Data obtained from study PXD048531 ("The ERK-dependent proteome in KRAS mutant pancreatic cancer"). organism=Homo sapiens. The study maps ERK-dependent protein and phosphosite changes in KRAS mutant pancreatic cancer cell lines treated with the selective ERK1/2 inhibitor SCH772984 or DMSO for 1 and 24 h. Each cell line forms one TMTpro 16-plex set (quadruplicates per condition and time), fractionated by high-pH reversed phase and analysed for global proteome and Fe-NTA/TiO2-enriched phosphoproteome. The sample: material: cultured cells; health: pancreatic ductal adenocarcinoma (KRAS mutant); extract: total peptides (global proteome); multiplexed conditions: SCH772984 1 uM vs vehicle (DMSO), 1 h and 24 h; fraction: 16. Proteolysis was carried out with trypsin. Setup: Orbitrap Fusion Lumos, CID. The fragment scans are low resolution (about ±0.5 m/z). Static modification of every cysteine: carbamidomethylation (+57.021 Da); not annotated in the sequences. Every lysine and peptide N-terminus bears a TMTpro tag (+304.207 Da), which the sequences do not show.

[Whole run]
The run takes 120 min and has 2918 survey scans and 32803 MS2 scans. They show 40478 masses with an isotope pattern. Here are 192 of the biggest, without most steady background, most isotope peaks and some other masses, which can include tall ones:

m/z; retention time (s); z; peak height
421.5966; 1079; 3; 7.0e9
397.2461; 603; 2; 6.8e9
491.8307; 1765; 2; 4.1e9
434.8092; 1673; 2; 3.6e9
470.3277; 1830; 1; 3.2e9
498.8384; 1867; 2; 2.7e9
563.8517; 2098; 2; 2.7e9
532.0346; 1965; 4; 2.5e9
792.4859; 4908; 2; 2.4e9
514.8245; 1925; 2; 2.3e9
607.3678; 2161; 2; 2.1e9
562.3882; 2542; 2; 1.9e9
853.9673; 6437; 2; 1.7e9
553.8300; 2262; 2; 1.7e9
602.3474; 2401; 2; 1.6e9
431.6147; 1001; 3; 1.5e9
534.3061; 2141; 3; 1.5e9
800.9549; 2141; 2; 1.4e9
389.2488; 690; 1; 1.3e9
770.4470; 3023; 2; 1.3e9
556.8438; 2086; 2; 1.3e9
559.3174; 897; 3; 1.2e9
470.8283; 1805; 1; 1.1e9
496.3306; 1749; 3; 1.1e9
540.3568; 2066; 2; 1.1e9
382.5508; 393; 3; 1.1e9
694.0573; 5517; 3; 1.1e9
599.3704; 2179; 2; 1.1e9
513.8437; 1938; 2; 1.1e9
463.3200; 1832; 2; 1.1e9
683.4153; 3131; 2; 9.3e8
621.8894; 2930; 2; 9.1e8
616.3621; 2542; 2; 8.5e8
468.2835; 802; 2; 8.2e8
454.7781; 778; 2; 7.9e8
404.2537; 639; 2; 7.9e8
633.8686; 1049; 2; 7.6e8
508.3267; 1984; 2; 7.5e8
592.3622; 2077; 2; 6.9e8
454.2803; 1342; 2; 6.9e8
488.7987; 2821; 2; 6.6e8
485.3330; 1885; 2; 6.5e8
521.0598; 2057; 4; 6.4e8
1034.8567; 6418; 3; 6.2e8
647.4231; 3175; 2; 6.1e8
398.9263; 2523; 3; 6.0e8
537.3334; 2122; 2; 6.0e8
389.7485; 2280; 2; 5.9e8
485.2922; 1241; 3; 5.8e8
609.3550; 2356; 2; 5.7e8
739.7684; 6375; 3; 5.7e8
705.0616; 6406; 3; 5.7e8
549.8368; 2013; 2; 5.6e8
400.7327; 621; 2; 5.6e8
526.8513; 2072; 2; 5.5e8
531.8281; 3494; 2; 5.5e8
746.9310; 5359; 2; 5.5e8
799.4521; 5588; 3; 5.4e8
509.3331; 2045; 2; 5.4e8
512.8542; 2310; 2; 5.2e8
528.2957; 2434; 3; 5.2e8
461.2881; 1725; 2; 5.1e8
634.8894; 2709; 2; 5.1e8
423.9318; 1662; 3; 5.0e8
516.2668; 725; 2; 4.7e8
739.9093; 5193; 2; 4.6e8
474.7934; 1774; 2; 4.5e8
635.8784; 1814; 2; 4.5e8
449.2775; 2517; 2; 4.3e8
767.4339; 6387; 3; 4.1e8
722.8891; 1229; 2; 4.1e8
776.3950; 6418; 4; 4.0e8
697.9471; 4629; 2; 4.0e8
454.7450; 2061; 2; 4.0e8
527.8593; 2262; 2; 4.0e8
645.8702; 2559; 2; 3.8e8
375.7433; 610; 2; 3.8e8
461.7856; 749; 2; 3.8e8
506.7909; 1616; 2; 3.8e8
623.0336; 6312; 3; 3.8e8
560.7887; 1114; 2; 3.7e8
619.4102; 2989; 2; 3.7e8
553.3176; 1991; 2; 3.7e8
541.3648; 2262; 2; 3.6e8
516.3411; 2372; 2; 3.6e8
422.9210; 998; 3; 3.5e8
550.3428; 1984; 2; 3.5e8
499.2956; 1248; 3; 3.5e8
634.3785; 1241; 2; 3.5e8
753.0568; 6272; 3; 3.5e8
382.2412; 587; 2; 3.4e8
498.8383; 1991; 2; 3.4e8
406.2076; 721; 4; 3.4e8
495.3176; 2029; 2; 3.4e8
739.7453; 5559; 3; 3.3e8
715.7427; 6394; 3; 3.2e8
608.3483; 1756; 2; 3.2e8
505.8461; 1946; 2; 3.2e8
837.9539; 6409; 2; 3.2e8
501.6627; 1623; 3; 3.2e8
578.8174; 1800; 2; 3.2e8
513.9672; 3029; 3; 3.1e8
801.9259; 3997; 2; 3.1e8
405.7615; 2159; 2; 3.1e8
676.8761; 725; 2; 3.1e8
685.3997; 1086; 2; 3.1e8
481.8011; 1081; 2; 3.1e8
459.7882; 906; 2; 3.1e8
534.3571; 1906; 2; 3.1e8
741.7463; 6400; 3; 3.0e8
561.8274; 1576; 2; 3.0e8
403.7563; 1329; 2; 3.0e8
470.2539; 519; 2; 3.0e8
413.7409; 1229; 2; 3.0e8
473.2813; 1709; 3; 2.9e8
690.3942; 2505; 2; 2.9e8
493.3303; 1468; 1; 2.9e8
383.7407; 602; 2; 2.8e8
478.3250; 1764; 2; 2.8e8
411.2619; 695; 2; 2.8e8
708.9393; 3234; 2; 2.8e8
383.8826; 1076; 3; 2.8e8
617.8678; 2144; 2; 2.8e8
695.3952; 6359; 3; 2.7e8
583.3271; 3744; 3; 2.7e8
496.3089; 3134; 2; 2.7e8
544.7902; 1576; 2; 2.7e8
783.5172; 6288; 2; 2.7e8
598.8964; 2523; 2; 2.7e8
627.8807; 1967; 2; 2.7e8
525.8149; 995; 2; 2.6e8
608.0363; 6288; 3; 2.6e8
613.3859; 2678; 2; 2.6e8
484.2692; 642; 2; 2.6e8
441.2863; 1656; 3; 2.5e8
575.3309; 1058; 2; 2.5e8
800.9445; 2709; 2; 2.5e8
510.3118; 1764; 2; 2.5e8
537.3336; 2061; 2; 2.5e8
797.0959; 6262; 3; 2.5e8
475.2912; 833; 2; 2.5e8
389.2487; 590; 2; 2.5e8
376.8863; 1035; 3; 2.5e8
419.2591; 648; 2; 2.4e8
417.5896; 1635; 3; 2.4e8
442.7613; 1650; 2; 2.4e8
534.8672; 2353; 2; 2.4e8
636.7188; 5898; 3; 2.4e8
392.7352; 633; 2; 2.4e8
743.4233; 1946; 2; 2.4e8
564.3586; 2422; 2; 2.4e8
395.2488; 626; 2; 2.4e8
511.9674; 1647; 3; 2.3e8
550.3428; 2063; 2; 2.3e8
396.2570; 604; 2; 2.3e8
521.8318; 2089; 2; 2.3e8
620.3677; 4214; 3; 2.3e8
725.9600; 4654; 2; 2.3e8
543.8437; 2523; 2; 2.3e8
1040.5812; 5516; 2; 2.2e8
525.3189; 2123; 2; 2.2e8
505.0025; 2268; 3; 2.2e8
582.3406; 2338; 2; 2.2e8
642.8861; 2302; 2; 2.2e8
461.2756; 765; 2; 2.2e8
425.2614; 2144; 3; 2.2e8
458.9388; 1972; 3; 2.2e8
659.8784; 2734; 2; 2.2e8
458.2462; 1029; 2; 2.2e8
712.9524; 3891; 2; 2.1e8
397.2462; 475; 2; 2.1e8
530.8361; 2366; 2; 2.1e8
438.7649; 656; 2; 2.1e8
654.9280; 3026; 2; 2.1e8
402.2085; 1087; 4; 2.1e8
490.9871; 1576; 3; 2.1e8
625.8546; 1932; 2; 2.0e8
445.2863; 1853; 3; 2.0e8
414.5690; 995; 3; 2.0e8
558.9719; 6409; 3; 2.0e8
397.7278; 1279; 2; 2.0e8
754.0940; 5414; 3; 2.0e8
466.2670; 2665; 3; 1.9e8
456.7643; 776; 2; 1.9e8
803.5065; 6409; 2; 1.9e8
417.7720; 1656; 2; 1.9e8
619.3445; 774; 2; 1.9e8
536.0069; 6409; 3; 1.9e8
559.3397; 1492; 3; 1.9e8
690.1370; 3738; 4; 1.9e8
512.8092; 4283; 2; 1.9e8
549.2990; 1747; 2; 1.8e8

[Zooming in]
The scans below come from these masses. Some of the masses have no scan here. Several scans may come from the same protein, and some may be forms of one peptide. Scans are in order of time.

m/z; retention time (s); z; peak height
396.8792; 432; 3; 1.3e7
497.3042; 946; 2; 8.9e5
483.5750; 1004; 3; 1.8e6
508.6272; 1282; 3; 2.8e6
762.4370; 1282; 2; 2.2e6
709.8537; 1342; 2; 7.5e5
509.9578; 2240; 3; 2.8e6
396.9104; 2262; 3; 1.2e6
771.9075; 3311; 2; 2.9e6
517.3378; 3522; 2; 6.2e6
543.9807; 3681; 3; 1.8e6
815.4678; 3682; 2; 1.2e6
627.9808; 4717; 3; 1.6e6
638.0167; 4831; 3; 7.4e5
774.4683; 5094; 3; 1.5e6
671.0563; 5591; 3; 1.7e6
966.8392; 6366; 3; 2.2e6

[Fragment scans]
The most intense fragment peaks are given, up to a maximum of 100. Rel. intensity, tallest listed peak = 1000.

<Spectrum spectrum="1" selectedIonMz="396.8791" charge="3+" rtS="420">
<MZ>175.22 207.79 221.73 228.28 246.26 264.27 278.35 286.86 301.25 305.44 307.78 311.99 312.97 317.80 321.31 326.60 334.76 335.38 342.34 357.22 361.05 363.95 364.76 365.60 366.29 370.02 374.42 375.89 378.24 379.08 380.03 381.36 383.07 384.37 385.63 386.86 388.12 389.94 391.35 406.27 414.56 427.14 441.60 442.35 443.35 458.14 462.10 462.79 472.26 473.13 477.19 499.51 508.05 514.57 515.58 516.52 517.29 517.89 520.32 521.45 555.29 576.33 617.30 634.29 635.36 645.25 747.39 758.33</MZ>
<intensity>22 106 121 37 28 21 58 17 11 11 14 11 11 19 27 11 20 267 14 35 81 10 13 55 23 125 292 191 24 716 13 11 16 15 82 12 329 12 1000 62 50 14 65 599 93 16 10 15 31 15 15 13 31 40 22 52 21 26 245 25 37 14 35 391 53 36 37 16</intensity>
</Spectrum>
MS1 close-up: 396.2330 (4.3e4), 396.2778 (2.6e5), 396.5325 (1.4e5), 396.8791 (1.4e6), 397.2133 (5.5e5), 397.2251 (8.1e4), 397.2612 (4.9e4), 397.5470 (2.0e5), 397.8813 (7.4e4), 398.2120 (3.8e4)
Plausible peptides: {"HINNCAR": "very strong"}
Protein: Protein IMPACT (IMPACT, Q9P2X3)
Peaks accounted for:
175.22 → y1
246.26 → y2
406.27 → y3
520.32 → y4
634.29 → y5
747.39 → y6
374.42 → y6++
442.35 → b1
221.73 → b1++
278.35 → b2++
335.38 → b3++
472.26 → b5++
508.05 → b6++
228.28 → y2-H2O
617.30 → y5-NH3
443.35 → b1 M+1
521.45 → y4 M+1
635.36 → y5 M+1

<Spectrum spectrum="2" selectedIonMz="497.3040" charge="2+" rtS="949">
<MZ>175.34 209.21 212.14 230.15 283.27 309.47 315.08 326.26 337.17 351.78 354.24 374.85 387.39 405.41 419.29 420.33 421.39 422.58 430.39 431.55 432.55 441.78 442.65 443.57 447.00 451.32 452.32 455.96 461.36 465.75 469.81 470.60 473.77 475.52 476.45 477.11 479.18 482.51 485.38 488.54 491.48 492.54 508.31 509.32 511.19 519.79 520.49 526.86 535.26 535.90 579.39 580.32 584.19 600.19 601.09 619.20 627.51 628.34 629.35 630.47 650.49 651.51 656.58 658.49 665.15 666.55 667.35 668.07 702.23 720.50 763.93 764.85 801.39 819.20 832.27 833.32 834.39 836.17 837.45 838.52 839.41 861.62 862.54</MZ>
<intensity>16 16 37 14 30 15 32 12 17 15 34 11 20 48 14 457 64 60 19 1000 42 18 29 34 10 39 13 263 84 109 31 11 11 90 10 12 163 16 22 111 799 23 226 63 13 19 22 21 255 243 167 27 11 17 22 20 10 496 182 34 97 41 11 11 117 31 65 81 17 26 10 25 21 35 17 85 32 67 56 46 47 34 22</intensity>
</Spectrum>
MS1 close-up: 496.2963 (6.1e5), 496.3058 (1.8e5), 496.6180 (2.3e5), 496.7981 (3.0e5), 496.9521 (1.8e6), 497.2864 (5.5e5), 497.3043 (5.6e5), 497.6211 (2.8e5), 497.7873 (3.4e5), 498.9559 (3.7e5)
Plausible peptides: unidentified

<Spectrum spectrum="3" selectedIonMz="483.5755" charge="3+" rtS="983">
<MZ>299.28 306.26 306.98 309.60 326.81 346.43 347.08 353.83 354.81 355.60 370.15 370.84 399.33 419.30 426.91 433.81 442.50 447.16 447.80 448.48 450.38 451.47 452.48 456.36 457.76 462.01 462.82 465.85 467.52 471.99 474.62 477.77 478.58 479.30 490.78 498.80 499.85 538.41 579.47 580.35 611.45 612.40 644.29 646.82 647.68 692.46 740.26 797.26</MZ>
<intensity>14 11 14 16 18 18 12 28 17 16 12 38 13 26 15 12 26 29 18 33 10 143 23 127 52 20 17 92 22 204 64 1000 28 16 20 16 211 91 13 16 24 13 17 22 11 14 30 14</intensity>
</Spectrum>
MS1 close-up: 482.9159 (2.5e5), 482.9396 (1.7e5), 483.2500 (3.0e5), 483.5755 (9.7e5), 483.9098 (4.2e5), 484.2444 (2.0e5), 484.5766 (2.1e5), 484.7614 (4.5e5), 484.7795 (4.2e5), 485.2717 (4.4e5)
Plausible peptides: {"CDCGNSK": "very strong"}
Protein: Putative E3 ubiquitin-protein ligase UBR7 (UBR7, Q8N806)
Peaks accounted for:
451.47 → y1
538.41 → y2
740.26 → b3
456.36 → b5++
499.85 → b6++
477.77 → prec-H2O+++
452.48 → y1 M+1

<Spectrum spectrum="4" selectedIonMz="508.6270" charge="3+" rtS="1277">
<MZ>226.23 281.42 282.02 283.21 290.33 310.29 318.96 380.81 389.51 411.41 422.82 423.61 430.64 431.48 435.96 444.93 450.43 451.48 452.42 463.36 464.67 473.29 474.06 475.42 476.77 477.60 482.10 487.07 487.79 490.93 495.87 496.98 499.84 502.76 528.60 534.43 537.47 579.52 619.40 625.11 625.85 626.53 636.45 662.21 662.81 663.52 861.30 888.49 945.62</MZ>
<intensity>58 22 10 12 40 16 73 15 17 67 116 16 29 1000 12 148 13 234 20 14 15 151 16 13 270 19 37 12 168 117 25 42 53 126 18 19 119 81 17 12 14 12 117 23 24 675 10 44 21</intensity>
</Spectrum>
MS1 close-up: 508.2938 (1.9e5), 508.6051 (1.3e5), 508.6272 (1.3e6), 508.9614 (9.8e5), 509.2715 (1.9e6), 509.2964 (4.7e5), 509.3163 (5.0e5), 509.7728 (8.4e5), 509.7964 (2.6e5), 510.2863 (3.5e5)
Plausible peptides: {"GTAEPQGQK": "very strong"}
Protein: Phosphatidylserine lipase ABHD16A (ABHD16A, O95870)
Peaks accounted for:
451.48 → y1
226.23 → y1++
579.52 → y2
290.33 → y2++
636.45 → y3
318.96 → y3++
431.48 → y5++
495.87 → y6++
663.52 → b4
888.49 → b6
444.93 → b6++
945.62 → b7
473.29 → b7++
537.47 → b8++
502.76 → prec-H2O+++
452.42 → y1 M+1

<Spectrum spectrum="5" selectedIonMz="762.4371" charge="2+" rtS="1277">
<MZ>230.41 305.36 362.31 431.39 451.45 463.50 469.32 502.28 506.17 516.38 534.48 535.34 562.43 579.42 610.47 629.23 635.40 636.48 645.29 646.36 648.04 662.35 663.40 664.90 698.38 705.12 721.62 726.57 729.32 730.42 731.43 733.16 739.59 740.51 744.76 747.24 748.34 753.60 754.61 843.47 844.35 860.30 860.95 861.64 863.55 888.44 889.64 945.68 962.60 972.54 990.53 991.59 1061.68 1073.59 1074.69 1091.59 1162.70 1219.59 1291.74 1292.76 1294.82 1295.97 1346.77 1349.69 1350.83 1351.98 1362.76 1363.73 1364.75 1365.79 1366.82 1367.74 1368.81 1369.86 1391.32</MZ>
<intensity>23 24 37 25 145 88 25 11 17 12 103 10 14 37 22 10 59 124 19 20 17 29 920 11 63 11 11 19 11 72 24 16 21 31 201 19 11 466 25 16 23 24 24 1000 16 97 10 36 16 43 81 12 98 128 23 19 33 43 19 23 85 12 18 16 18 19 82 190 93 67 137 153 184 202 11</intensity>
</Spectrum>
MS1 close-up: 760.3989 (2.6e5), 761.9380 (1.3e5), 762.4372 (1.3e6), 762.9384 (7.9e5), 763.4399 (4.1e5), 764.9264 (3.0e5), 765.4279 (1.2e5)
The same neutral mass as scan 4, in a different charge state and at about the same time. Shared peaks include that scan's b4, b6, b7, y1, y2, y3 and y5++.
Plausible peptides: {"GTAEPQGQK": "very strong"}
Protein: Phosphatidylserine lipase ABHD16A (ABHD16A, O95870)
Peaks accounted for:
451.45 → y1
579.42 → y2
636.48 → y3
861.64 → y5
431.39 → y5++
990.53 → y6
1061.68 → y7
1162.70 → y8
362.31 → b1
463.50 → b2
534.48 → b3
663.40 → b4
888.44 → b6
945.68 → b7
1073.59 → b8
972.54 → y6-H2O
635.40 → a4
753.60 → prec-H2O++
535.34 → b3 M+1
889.64 → b6 M+1
991.59 → y6 M+1
1074.69 → b8 M+1

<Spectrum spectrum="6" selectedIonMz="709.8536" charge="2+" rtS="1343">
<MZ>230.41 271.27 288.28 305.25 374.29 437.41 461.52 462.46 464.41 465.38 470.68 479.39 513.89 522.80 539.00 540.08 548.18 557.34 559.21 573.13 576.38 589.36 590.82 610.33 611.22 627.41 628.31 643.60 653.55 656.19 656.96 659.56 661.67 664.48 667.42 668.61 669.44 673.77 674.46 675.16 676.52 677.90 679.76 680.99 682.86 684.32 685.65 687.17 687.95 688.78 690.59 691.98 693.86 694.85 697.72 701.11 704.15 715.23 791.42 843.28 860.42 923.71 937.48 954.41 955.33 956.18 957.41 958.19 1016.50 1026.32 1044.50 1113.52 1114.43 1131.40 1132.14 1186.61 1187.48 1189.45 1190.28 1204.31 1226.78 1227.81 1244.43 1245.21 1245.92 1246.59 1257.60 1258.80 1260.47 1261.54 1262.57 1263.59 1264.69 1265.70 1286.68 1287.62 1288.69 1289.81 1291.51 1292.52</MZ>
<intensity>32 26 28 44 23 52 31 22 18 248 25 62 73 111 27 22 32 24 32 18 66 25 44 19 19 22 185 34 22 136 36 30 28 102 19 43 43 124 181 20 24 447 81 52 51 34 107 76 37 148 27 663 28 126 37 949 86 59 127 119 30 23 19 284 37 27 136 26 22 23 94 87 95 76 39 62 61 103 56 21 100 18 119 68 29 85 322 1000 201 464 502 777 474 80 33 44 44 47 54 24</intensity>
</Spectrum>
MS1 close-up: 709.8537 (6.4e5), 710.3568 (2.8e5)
Plausible peptides: {"CYSQNSSLR": "very strong"}
Protein: Zinc finger protein 768 (ZNF768, Q9H5H4)
Peaks accounted for:
288.28 → y2
576.38 → y5
791.42 → y7
954.41 → y8
465.38 → b1
628.31 → b2
715.23 → b3
843.28 → b4
957.41 → b5
1044.50 → b6
1131.40 → b7
1244.43 → b8
610.33 → b2-H2O
1113.52 → b7-H2O
1114.43 → b7-NH3
1016.50 → a6
701.11 → prec-H2O++
955.33 → y8 M+1

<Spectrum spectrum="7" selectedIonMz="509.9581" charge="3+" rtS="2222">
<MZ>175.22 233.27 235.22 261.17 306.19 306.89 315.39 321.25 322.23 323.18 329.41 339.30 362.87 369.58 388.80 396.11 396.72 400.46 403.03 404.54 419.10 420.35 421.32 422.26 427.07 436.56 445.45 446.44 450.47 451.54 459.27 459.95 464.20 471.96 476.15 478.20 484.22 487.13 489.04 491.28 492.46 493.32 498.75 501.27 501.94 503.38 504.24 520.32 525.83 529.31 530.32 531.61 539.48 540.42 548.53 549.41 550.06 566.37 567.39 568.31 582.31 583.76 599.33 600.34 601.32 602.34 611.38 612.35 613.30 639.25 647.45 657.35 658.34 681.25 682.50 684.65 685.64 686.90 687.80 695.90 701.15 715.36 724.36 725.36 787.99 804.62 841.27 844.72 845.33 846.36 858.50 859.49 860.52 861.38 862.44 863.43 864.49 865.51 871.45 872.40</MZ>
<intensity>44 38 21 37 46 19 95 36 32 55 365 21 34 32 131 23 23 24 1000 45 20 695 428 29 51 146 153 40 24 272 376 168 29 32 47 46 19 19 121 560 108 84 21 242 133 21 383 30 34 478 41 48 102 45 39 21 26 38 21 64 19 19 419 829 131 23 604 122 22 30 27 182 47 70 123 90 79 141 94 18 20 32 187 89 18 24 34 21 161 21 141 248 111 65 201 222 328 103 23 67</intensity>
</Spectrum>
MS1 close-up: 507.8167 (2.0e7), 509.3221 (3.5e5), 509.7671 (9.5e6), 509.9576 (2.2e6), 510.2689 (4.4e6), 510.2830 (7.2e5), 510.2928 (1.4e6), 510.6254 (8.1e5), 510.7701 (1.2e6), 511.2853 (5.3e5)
Plausible peptides: {"TGGHFICK": "strong"}
Protein: Cap-specific mRNA (nucleoside-2'-O-)-methyltransferase 1 (CMTR1, Q8N1G2)
Peaks accounted for:
451.54 → y1
611.38 → y2
724.36 → y3
871.45 → y4
436.56 → y4++
520.32 → b3
657.35 → b4
329.41 → b4++
403.03 → b5++
459.27 → b6++
539.48 → b7++
504.24 → prec-H2O+++
612.35 → y2 M+1
658.34 → b4 M+1
725.36 → y3 M+1

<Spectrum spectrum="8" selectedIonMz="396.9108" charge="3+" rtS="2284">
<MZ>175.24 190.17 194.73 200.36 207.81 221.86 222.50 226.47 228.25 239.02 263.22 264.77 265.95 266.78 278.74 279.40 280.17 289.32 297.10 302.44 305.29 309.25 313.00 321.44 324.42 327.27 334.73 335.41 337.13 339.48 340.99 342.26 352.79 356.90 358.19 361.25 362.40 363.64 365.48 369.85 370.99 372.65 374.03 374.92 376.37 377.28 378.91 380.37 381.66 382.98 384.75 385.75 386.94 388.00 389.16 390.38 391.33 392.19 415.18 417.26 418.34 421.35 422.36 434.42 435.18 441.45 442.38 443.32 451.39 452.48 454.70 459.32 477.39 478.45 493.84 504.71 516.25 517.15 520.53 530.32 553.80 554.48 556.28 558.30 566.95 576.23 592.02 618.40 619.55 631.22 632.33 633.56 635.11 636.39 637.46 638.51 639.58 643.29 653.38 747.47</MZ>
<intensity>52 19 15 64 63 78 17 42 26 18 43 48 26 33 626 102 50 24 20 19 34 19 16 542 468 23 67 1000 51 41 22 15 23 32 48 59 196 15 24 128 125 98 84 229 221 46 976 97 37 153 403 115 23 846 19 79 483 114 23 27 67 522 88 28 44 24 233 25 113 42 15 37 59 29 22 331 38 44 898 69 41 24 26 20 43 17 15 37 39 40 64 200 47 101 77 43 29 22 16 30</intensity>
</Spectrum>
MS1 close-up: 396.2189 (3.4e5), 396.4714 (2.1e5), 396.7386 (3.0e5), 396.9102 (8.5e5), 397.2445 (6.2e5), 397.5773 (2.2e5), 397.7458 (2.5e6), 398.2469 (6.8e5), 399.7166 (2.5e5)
Plausible peptides: {"HNLVVFR": "strong"}
Protein: Intraflagellar transport protein 56 (IFT56, A0AVF1)
Peaks accounted for:
175.24 → y1
421.35 → y3
520.53 → y4
633.56 → y5
747.47 → y6
442.38 → b1
278.74 → b2++
335.41 → b3++
384.75 → b4++
391.33 → prec-H2O+++
422.36 → y3 M+1
443.32 → b1 M+1

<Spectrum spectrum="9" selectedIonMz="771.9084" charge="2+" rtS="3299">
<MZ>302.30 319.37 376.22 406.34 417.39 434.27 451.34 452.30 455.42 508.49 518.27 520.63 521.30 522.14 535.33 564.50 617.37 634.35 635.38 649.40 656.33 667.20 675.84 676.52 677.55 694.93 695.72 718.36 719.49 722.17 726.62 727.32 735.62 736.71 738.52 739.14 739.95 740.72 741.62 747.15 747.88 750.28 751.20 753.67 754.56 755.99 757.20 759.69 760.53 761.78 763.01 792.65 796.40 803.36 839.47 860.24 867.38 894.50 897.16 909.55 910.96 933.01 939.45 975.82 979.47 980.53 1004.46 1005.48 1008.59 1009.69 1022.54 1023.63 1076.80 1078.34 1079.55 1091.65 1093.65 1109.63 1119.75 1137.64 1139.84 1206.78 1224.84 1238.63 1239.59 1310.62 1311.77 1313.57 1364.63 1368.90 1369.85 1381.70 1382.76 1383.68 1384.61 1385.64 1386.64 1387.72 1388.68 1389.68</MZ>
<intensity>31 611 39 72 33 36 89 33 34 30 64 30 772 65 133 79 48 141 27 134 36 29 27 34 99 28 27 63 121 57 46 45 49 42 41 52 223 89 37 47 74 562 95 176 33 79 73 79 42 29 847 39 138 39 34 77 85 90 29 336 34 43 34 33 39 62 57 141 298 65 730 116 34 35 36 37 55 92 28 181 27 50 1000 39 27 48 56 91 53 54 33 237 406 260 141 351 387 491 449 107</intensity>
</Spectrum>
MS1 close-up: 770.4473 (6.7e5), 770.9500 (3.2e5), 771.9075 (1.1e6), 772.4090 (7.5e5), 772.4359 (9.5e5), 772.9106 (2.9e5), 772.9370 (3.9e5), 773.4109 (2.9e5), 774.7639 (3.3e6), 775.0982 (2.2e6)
Plausible peptides: {"TDQFLVTDSGR": "very strong"}
Protein: Nucleolar protein 11 (NOL11, Q9H8H0)
Peaks accounted for:
319.37 → y3
434.27 → y4
535.33 → y5
634.35 → y6
894.50 → y8
1022.54 → y9
1137.64 → y10
406.34 → b1
521.30 → b2
649.40 → b3
796.40 → b4
909.55 → b5
1008.59 → b6
1109.63 → b7
1224.84 → b8
1311.77 → b9
518.27 → y5-NH3
617.37 → y6-NH3
1005.48 → y9-NH3
1091.65 → b7-H2O
763.01 → prec-H2O++
522.14 → b2 M+1
635.38 → y6 M+1
1009.69 → b6 M+1
1023.63 → y9 M+1

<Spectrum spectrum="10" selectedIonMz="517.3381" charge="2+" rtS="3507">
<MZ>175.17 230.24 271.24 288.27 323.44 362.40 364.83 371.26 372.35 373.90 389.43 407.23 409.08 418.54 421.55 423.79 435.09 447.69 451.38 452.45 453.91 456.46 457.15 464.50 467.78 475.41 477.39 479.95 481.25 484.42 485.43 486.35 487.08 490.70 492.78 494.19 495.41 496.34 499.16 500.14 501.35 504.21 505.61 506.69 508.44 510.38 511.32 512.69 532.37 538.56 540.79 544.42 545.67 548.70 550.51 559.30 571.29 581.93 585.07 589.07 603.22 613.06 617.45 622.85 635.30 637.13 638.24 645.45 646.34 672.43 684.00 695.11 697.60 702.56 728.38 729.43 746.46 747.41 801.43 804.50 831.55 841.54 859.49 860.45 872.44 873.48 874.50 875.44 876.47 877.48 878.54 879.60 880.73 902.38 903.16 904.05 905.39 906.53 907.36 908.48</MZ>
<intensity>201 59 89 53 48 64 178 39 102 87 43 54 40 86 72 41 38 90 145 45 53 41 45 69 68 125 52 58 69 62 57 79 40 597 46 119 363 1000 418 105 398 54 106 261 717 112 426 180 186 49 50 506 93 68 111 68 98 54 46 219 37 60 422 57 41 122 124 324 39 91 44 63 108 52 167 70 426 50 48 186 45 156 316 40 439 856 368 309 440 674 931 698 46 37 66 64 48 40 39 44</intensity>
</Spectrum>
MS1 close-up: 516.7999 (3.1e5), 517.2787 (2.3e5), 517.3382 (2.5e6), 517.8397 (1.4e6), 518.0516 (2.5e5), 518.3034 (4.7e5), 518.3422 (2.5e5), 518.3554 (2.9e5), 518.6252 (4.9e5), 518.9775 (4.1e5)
Plausible peptides: {"GLGLTLR": "strong"}
Protein: Cap-specific mRNA (nucleoside-2'-O-)-methyltransferase 1 (CMTR1, Q8N1G2)
Peaks accounted for:
175.17 → y1
288.27 → y2
559.30 → y5
672.43 → y6
475.41 → b2
532.37 → b3
645.45 → b4
746.46 → b5
859.49 → b6
371.26 → y3-H2O
484.42 → y4-H2O
728.38 → b5-H2O
841.54 → b6-H2O
831.55 → a6
271.24 → y2-NH3 or y5-H2O++
508.44 → prec-H2O++
646.34 → b4 M+1
729.43 → b5-H2O M+1
747.41 → b5 M+1
860.45 → b6 M+1

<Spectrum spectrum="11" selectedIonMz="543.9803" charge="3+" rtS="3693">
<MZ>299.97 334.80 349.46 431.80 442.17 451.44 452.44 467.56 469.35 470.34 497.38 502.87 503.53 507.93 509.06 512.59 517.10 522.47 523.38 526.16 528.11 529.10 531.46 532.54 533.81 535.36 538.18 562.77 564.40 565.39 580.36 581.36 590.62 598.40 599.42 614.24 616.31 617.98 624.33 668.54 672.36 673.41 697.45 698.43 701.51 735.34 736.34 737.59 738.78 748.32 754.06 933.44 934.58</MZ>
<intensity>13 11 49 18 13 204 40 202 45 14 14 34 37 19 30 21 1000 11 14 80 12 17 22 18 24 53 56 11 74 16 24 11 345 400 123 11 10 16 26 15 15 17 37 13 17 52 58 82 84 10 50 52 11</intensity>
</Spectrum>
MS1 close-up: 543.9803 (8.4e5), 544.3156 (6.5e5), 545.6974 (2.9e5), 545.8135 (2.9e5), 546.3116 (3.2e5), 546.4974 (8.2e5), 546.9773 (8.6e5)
Plausible peptides: {"CVPSGGAVFK": "very strong"}
Protein: Cilia- and flagella-associated protein 298 (CFAP298, P57076)
Peaks accounted for:
451.44 → y1
598.40 → y2
697.45 → y3
533.81 → y8++
564.40 → b2
933.44 → b7
467.56 → b7++
517.10 → b8++
590.62 → b9++
580.36 → y2-H2O
452.44 → y1 M+1
565.39 → b2 M+1
581.36 → y2-H2O M+1
599.42 → y2 M+1
698.43 → y3 M+1
934.58 → b7 M+1

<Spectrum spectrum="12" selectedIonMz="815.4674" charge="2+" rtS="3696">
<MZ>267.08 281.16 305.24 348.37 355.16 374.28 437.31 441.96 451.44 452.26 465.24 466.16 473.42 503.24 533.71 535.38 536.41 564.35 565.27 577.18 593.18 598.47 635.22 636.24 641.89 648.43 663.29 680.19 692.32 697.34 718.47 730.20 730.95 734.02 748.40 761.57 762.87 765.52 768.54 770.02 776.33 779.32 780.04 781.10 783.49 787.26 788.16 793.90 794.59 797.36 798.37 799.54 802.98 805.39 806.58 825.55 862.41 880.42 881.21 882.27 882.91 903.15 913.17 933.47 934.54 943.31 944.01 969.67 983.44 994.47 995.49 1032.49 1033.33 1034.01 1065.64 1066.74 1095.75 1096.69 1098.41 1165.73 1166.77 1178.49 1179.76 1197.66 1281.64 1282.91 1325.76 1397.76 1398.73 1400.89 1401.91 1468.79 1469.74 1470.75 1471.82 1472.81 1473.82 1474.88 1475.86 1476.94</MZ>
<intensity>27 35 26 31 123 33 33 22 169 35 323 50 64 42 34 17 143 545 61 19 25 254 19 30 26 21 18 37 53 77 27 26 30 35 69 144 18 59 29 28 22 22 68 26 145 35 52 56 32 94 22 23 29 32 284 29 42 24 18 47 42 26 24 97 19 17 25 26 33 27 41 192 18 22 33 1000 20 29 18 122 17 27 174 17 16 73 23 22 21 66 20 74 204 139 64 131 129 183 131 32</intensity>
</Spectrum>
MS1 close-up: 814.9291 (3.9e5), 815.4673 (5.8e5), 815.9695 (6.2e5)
The same neutral mass as scan 11, in a different charge state and at about the same time. The peaks in common include that scan's b2, b7, y1, y2 and y3.
Plausible peptides: {"CVPSGGAVFK": "very strong"}
Protein: Cilia- and flagella-associated protein 298 (CFAP298, P57076)
Peaks accounted for:
451.44 → y1
598.47 → y2
697.34 → y3
768.54 → y4
825.55 → y5
969.67 → y7
1066.74 → y8
1165.73 → y9
465.24 → b1
564.35 → b2
748.40 → b4
805.39 → b5
862.41 → b6
933.47 → b7
1032.49 → b8
1179.76 → b9
437.31 → a1
536.41 → a2
806.58 → prec-H2O++
452.26 → y1 M+1
466.16 → b1 M+1
565.27 → b2 M+1
934.54 → b7 M+1
1033.33 → b8 M+1
1166.77 → y9 M+1

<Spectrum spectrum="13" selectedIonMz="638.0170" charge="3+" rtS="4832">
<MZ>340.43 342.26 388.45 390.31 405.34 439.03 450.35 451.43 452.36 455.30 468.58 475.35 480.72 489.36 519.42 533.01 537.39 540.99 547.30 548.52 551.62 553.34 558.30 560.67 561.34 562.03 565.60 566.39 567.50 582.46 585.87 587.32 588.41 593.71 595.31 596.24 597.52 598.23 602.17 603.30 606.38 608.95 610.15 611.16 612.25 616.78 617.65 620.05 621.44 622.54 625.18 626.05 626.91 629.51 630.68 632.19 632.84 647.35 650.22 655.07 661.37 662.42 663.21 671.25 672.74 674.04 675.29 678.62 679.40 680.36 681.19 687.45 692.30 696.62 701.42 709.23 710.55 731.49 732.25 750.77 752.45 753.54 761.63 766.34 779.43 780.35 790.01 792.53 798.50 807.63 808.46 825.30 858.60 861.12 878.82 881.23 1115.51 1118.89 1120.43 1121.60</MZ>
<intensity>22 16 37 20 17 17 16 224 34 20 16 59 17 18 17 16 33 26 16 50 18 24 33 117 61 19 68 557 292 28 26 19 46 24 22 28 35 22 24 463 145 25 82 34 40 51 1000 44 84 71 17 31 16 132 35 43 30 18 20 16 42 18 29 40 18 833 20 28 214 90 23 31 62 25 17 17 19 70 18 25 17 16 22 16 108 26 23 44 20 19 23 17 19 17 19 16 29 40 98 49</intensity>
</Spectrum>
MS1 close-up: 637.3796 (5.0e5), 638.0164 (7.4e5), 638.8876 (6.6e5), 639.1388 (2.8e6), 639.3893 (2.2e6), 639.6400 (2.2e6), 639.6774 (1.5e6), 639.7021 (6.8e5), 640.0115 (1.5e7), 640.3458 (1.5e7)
Plausible peptides: {"NCLSPEDIIDK": "very strong"}
Protein: Trafficking protein particle complex subunit 9 (TRAPPC9, Q96Q05)
Peaks accounted for:
451.43 → y1
566.39 → y2
679.40 → y3
792.53 → y4
692.30 → b3
779.43 → b4
1120.43 → b7
560.67 → b7++
617.65 → b8++
674.04 → b9++
661.37 → y3-H2O
452.36 → y1 M+1
662.42 → y3-H2O M+1
680.36 → y3 M+1
780.35 → b4 M+1
1121.60 → b7 M+1

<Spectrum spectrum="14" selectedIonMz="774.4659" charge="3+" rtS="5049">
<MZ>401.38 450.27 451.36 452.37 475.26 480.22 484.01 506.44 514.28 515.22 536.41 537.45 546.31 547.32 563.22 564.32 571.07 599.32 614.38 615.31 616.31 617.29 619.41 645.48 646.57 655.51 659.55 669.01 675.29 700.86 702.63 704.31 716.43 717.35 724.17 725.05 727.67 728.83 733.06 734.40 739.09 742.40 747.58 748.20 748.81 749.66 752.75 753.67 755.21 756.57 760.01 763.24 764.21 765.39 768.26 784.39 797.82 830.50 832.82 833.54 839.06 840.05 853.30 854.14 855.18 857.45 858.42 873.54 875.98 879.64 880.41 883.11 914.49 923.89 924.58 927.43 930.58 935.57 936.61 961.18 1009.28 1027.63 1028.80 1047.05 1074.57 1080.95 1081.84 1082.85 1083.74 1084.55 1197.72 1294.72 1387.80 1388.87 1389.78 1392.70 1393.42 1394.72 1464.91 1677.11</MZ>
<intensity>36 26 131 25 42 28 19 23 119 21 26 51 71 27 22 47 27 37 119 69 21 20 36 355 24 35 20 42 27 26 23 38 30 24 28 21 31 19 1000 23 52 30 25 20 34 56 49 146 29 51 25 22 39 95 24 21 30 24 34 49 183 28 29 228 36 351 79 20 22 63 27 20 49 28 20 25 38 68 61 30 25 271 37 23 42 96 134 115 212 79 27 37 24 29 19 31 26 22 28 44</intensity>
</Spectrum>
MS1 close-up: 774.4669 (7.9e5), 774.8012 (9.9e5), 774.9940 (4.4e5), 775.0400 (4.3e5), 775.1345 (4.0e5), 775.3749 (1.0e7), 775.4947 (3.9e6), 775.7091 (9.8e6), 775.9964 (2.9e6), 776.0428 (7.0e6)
Plausible peptides: {"GLAVPDGPLGLPPKPER": "very strong"}
Protein: NHS-like protein 3 (NHSL3, Q9P206)
Peaks accounted for:
833.54 → y4
930.58 → y5
1027.63 → y6
514.28 → y6++
1197.72 → y8
599.32 → y8++
1464.91 → y11
733.06 → y11++
839.06 → y13++
475.26 → b2
546.31 → b3
645.48 → b4
742.40 → b5
857.45 → b6
914.49 → b7
1294.72 → b11
961.18 → b14++
547.32 → b3 M+1
646.57 → b4 M+1
858.42 → b6 M+1
1028.80 → y6 M+1

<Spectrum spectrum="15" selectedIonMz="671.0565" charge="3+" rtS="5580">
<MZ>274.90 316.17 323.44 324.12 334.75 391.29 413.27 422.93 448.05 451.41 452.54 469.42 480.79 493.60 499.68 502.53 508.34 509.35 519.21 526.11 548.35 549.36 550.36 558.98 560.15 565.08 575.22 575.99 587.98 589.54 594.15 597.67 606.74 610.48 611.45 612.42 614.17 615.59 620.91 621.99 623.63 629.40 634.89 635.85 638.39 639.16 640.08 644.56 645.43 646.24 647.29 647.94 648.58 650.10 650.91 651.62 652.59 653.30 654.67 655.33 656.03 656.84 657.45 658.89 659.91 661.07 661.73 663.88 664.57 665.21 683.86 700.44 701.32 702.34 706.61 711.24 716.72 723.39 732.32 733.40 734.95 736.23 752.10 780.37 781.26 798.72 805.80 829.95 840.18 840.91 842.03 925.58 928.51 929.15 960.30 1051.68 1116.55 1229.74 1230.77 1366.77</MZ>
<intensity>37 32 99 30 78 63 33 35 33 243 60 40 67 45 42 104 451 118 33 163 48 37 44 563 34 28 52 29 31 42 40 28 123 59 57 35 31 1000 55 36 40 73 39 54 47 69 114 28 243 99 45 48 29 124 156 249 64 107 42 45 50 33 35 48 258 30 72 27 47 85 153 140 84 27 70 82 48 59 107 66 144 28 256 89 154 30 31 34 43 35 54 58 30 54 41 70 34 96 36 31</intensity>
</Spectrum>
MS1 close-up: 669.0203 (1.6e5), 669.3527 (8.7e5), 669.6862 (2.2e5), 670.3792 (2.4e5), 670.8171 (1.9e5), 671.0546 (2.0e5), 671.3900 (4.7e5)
Plausible peptides: {"TSGPLNEILICGK selected as M+1": "very strong"}
Protein: PHD finger protein 19 (PHF19, Q5T6S3)
Peaks accounted for:
451.41 → y1
508.34 → y2
781.26 → y4
550.36 → b3
502.53 → b7++
1116.55 → b8
558.98 → b8++
1229.74 → b9
615.59 → b9++
752.10 → b11++
780.37 → b12++
629.40 → b4-H2O
452.54 → y1 M+1
509.35 → y2 M+1
1230.77 → b9 M+1

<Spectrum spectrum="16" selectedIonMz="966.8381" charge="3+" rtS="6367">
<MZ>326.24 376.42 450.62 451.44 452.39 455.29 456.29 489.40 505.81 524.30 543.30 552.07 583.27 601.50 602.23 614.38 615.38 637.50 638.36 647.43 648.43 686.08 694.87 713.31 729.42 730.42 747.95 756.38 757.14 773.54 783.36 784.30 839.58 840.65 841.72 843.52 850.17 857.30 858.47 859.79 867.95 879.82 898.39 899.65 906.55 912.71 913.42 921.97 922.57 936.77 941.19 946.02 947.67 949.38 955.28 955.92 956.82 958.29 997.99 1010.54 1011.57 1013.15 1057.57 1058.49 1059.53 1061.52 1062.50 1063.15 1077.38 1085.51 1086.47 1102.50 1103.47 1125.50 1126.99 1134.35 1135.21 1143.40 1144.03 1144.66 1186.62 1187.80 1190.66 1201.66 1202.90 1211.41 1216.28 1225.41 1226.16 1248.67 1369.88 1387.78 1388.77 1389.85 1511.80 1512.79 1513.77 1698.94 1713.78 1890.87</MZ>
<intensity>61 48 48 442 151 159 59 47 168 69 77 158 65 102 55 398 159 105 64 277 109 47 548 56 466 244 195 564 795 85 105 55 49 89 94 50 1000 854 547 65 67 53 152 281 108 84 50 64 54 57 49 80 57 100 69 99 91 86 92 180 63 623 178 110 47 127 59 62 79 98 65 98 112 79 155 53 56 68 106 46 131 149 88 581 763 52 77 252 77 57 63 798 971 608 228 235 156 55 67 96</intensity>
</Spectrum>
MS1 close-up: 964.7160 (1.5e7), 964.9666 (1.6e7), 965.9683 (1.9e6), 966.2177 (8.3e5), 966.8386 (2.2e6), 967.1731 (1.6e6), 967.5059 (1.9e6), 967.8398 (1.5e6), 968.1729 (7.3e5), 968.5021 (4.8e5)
Plausible peptides: {"ALGTPNN[Deamidated]EVWPEVESLQDYK": "weak", "ALGTPN[Deamidated]NEVWPEVESLQDYK": "very weak"}
Too few site-determining ions to place the modification firmly.
Protein: Cyclin-dependent kinase 1 (CDK1, P06493)
Peaks accounted for, assuming the first:
451.44 → y1
614.38 → y2
729.42 → y3
1057.57 → y6
1186.62 → y7
1511.80 → y10
756.38 → y10++
1126.99 → y16++
489.40 → b2
647.43 → b4
1102.50 → b8
1201.66 → b9
601.50 → b9++
1387.78 → b10
912.71 → b14-H2O++
955.92 → b15-H2O++
857.30 → b13++ or y4
1085.51 → b8-NH3 or b17++
452.39 → y1 M+1
615.38 → y2 M+1
648.43 → b4 M+1
730.42 → y3 M+1
1058.49 → y6 M+1
1512.79 → y10 M+1

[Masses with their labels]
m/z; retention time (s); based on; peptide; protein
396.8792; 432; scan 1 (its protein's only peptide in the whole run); HINNCAR; IMPACT (rests on one peptide)
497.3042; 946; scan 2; unknown; -
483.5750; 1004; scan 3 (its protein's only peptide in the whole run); CDCGNSK; UBR7 (rests on one peptide)
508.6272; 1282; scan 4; GTAEPQGQK; ABHD16A
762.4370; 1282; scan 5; GTAEPQGQK; ABHD16A
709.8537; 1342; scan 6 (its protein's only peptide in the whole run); CYSQNSSLR; ZNF768 (rests on one peptide)
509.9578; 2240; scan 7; TGGHFICK; CMTR1
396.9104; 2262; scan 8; HNLVVFR; IFT56
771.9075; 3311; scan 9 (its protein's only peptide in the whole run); TDQFLVTDSGR; NOL11 (rests on one peptide)
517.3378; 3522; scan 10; GLGLTLR; CMTR1
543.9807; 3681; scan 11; CVPSGGAVFK; CFAP298
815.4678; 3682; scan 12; CVPSGGAVFK; CFAP298
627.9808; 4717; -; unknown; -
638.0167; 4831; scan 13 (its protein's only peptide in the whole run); NCLSPEDIIDK; TRAPPC9 (rests on one peptide)
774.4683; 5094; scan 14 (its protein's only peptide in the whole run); GLAVPDGPLGLPPKPER; NHSL3 (rests on one peptide)
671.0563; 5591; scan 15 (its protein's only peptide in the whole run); TSGPLNEILICGK selected as M+1; PHF19 (rests on one peptide)
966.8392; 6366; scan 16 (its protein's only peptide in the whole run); ALGTPNN[Deamidated]EVWPEVESLQDYK (site uncertain); CDK1 (rests on one peptide)

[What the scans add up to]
- Scans 7 and 10: 2 peptides of Cap-specific mRNA (nucleoside-2'-O-)-methyltransferase 1 (CMTR1, Q8N1G2). These scans cover residues 127-133 and 397-404 of its 835 residues.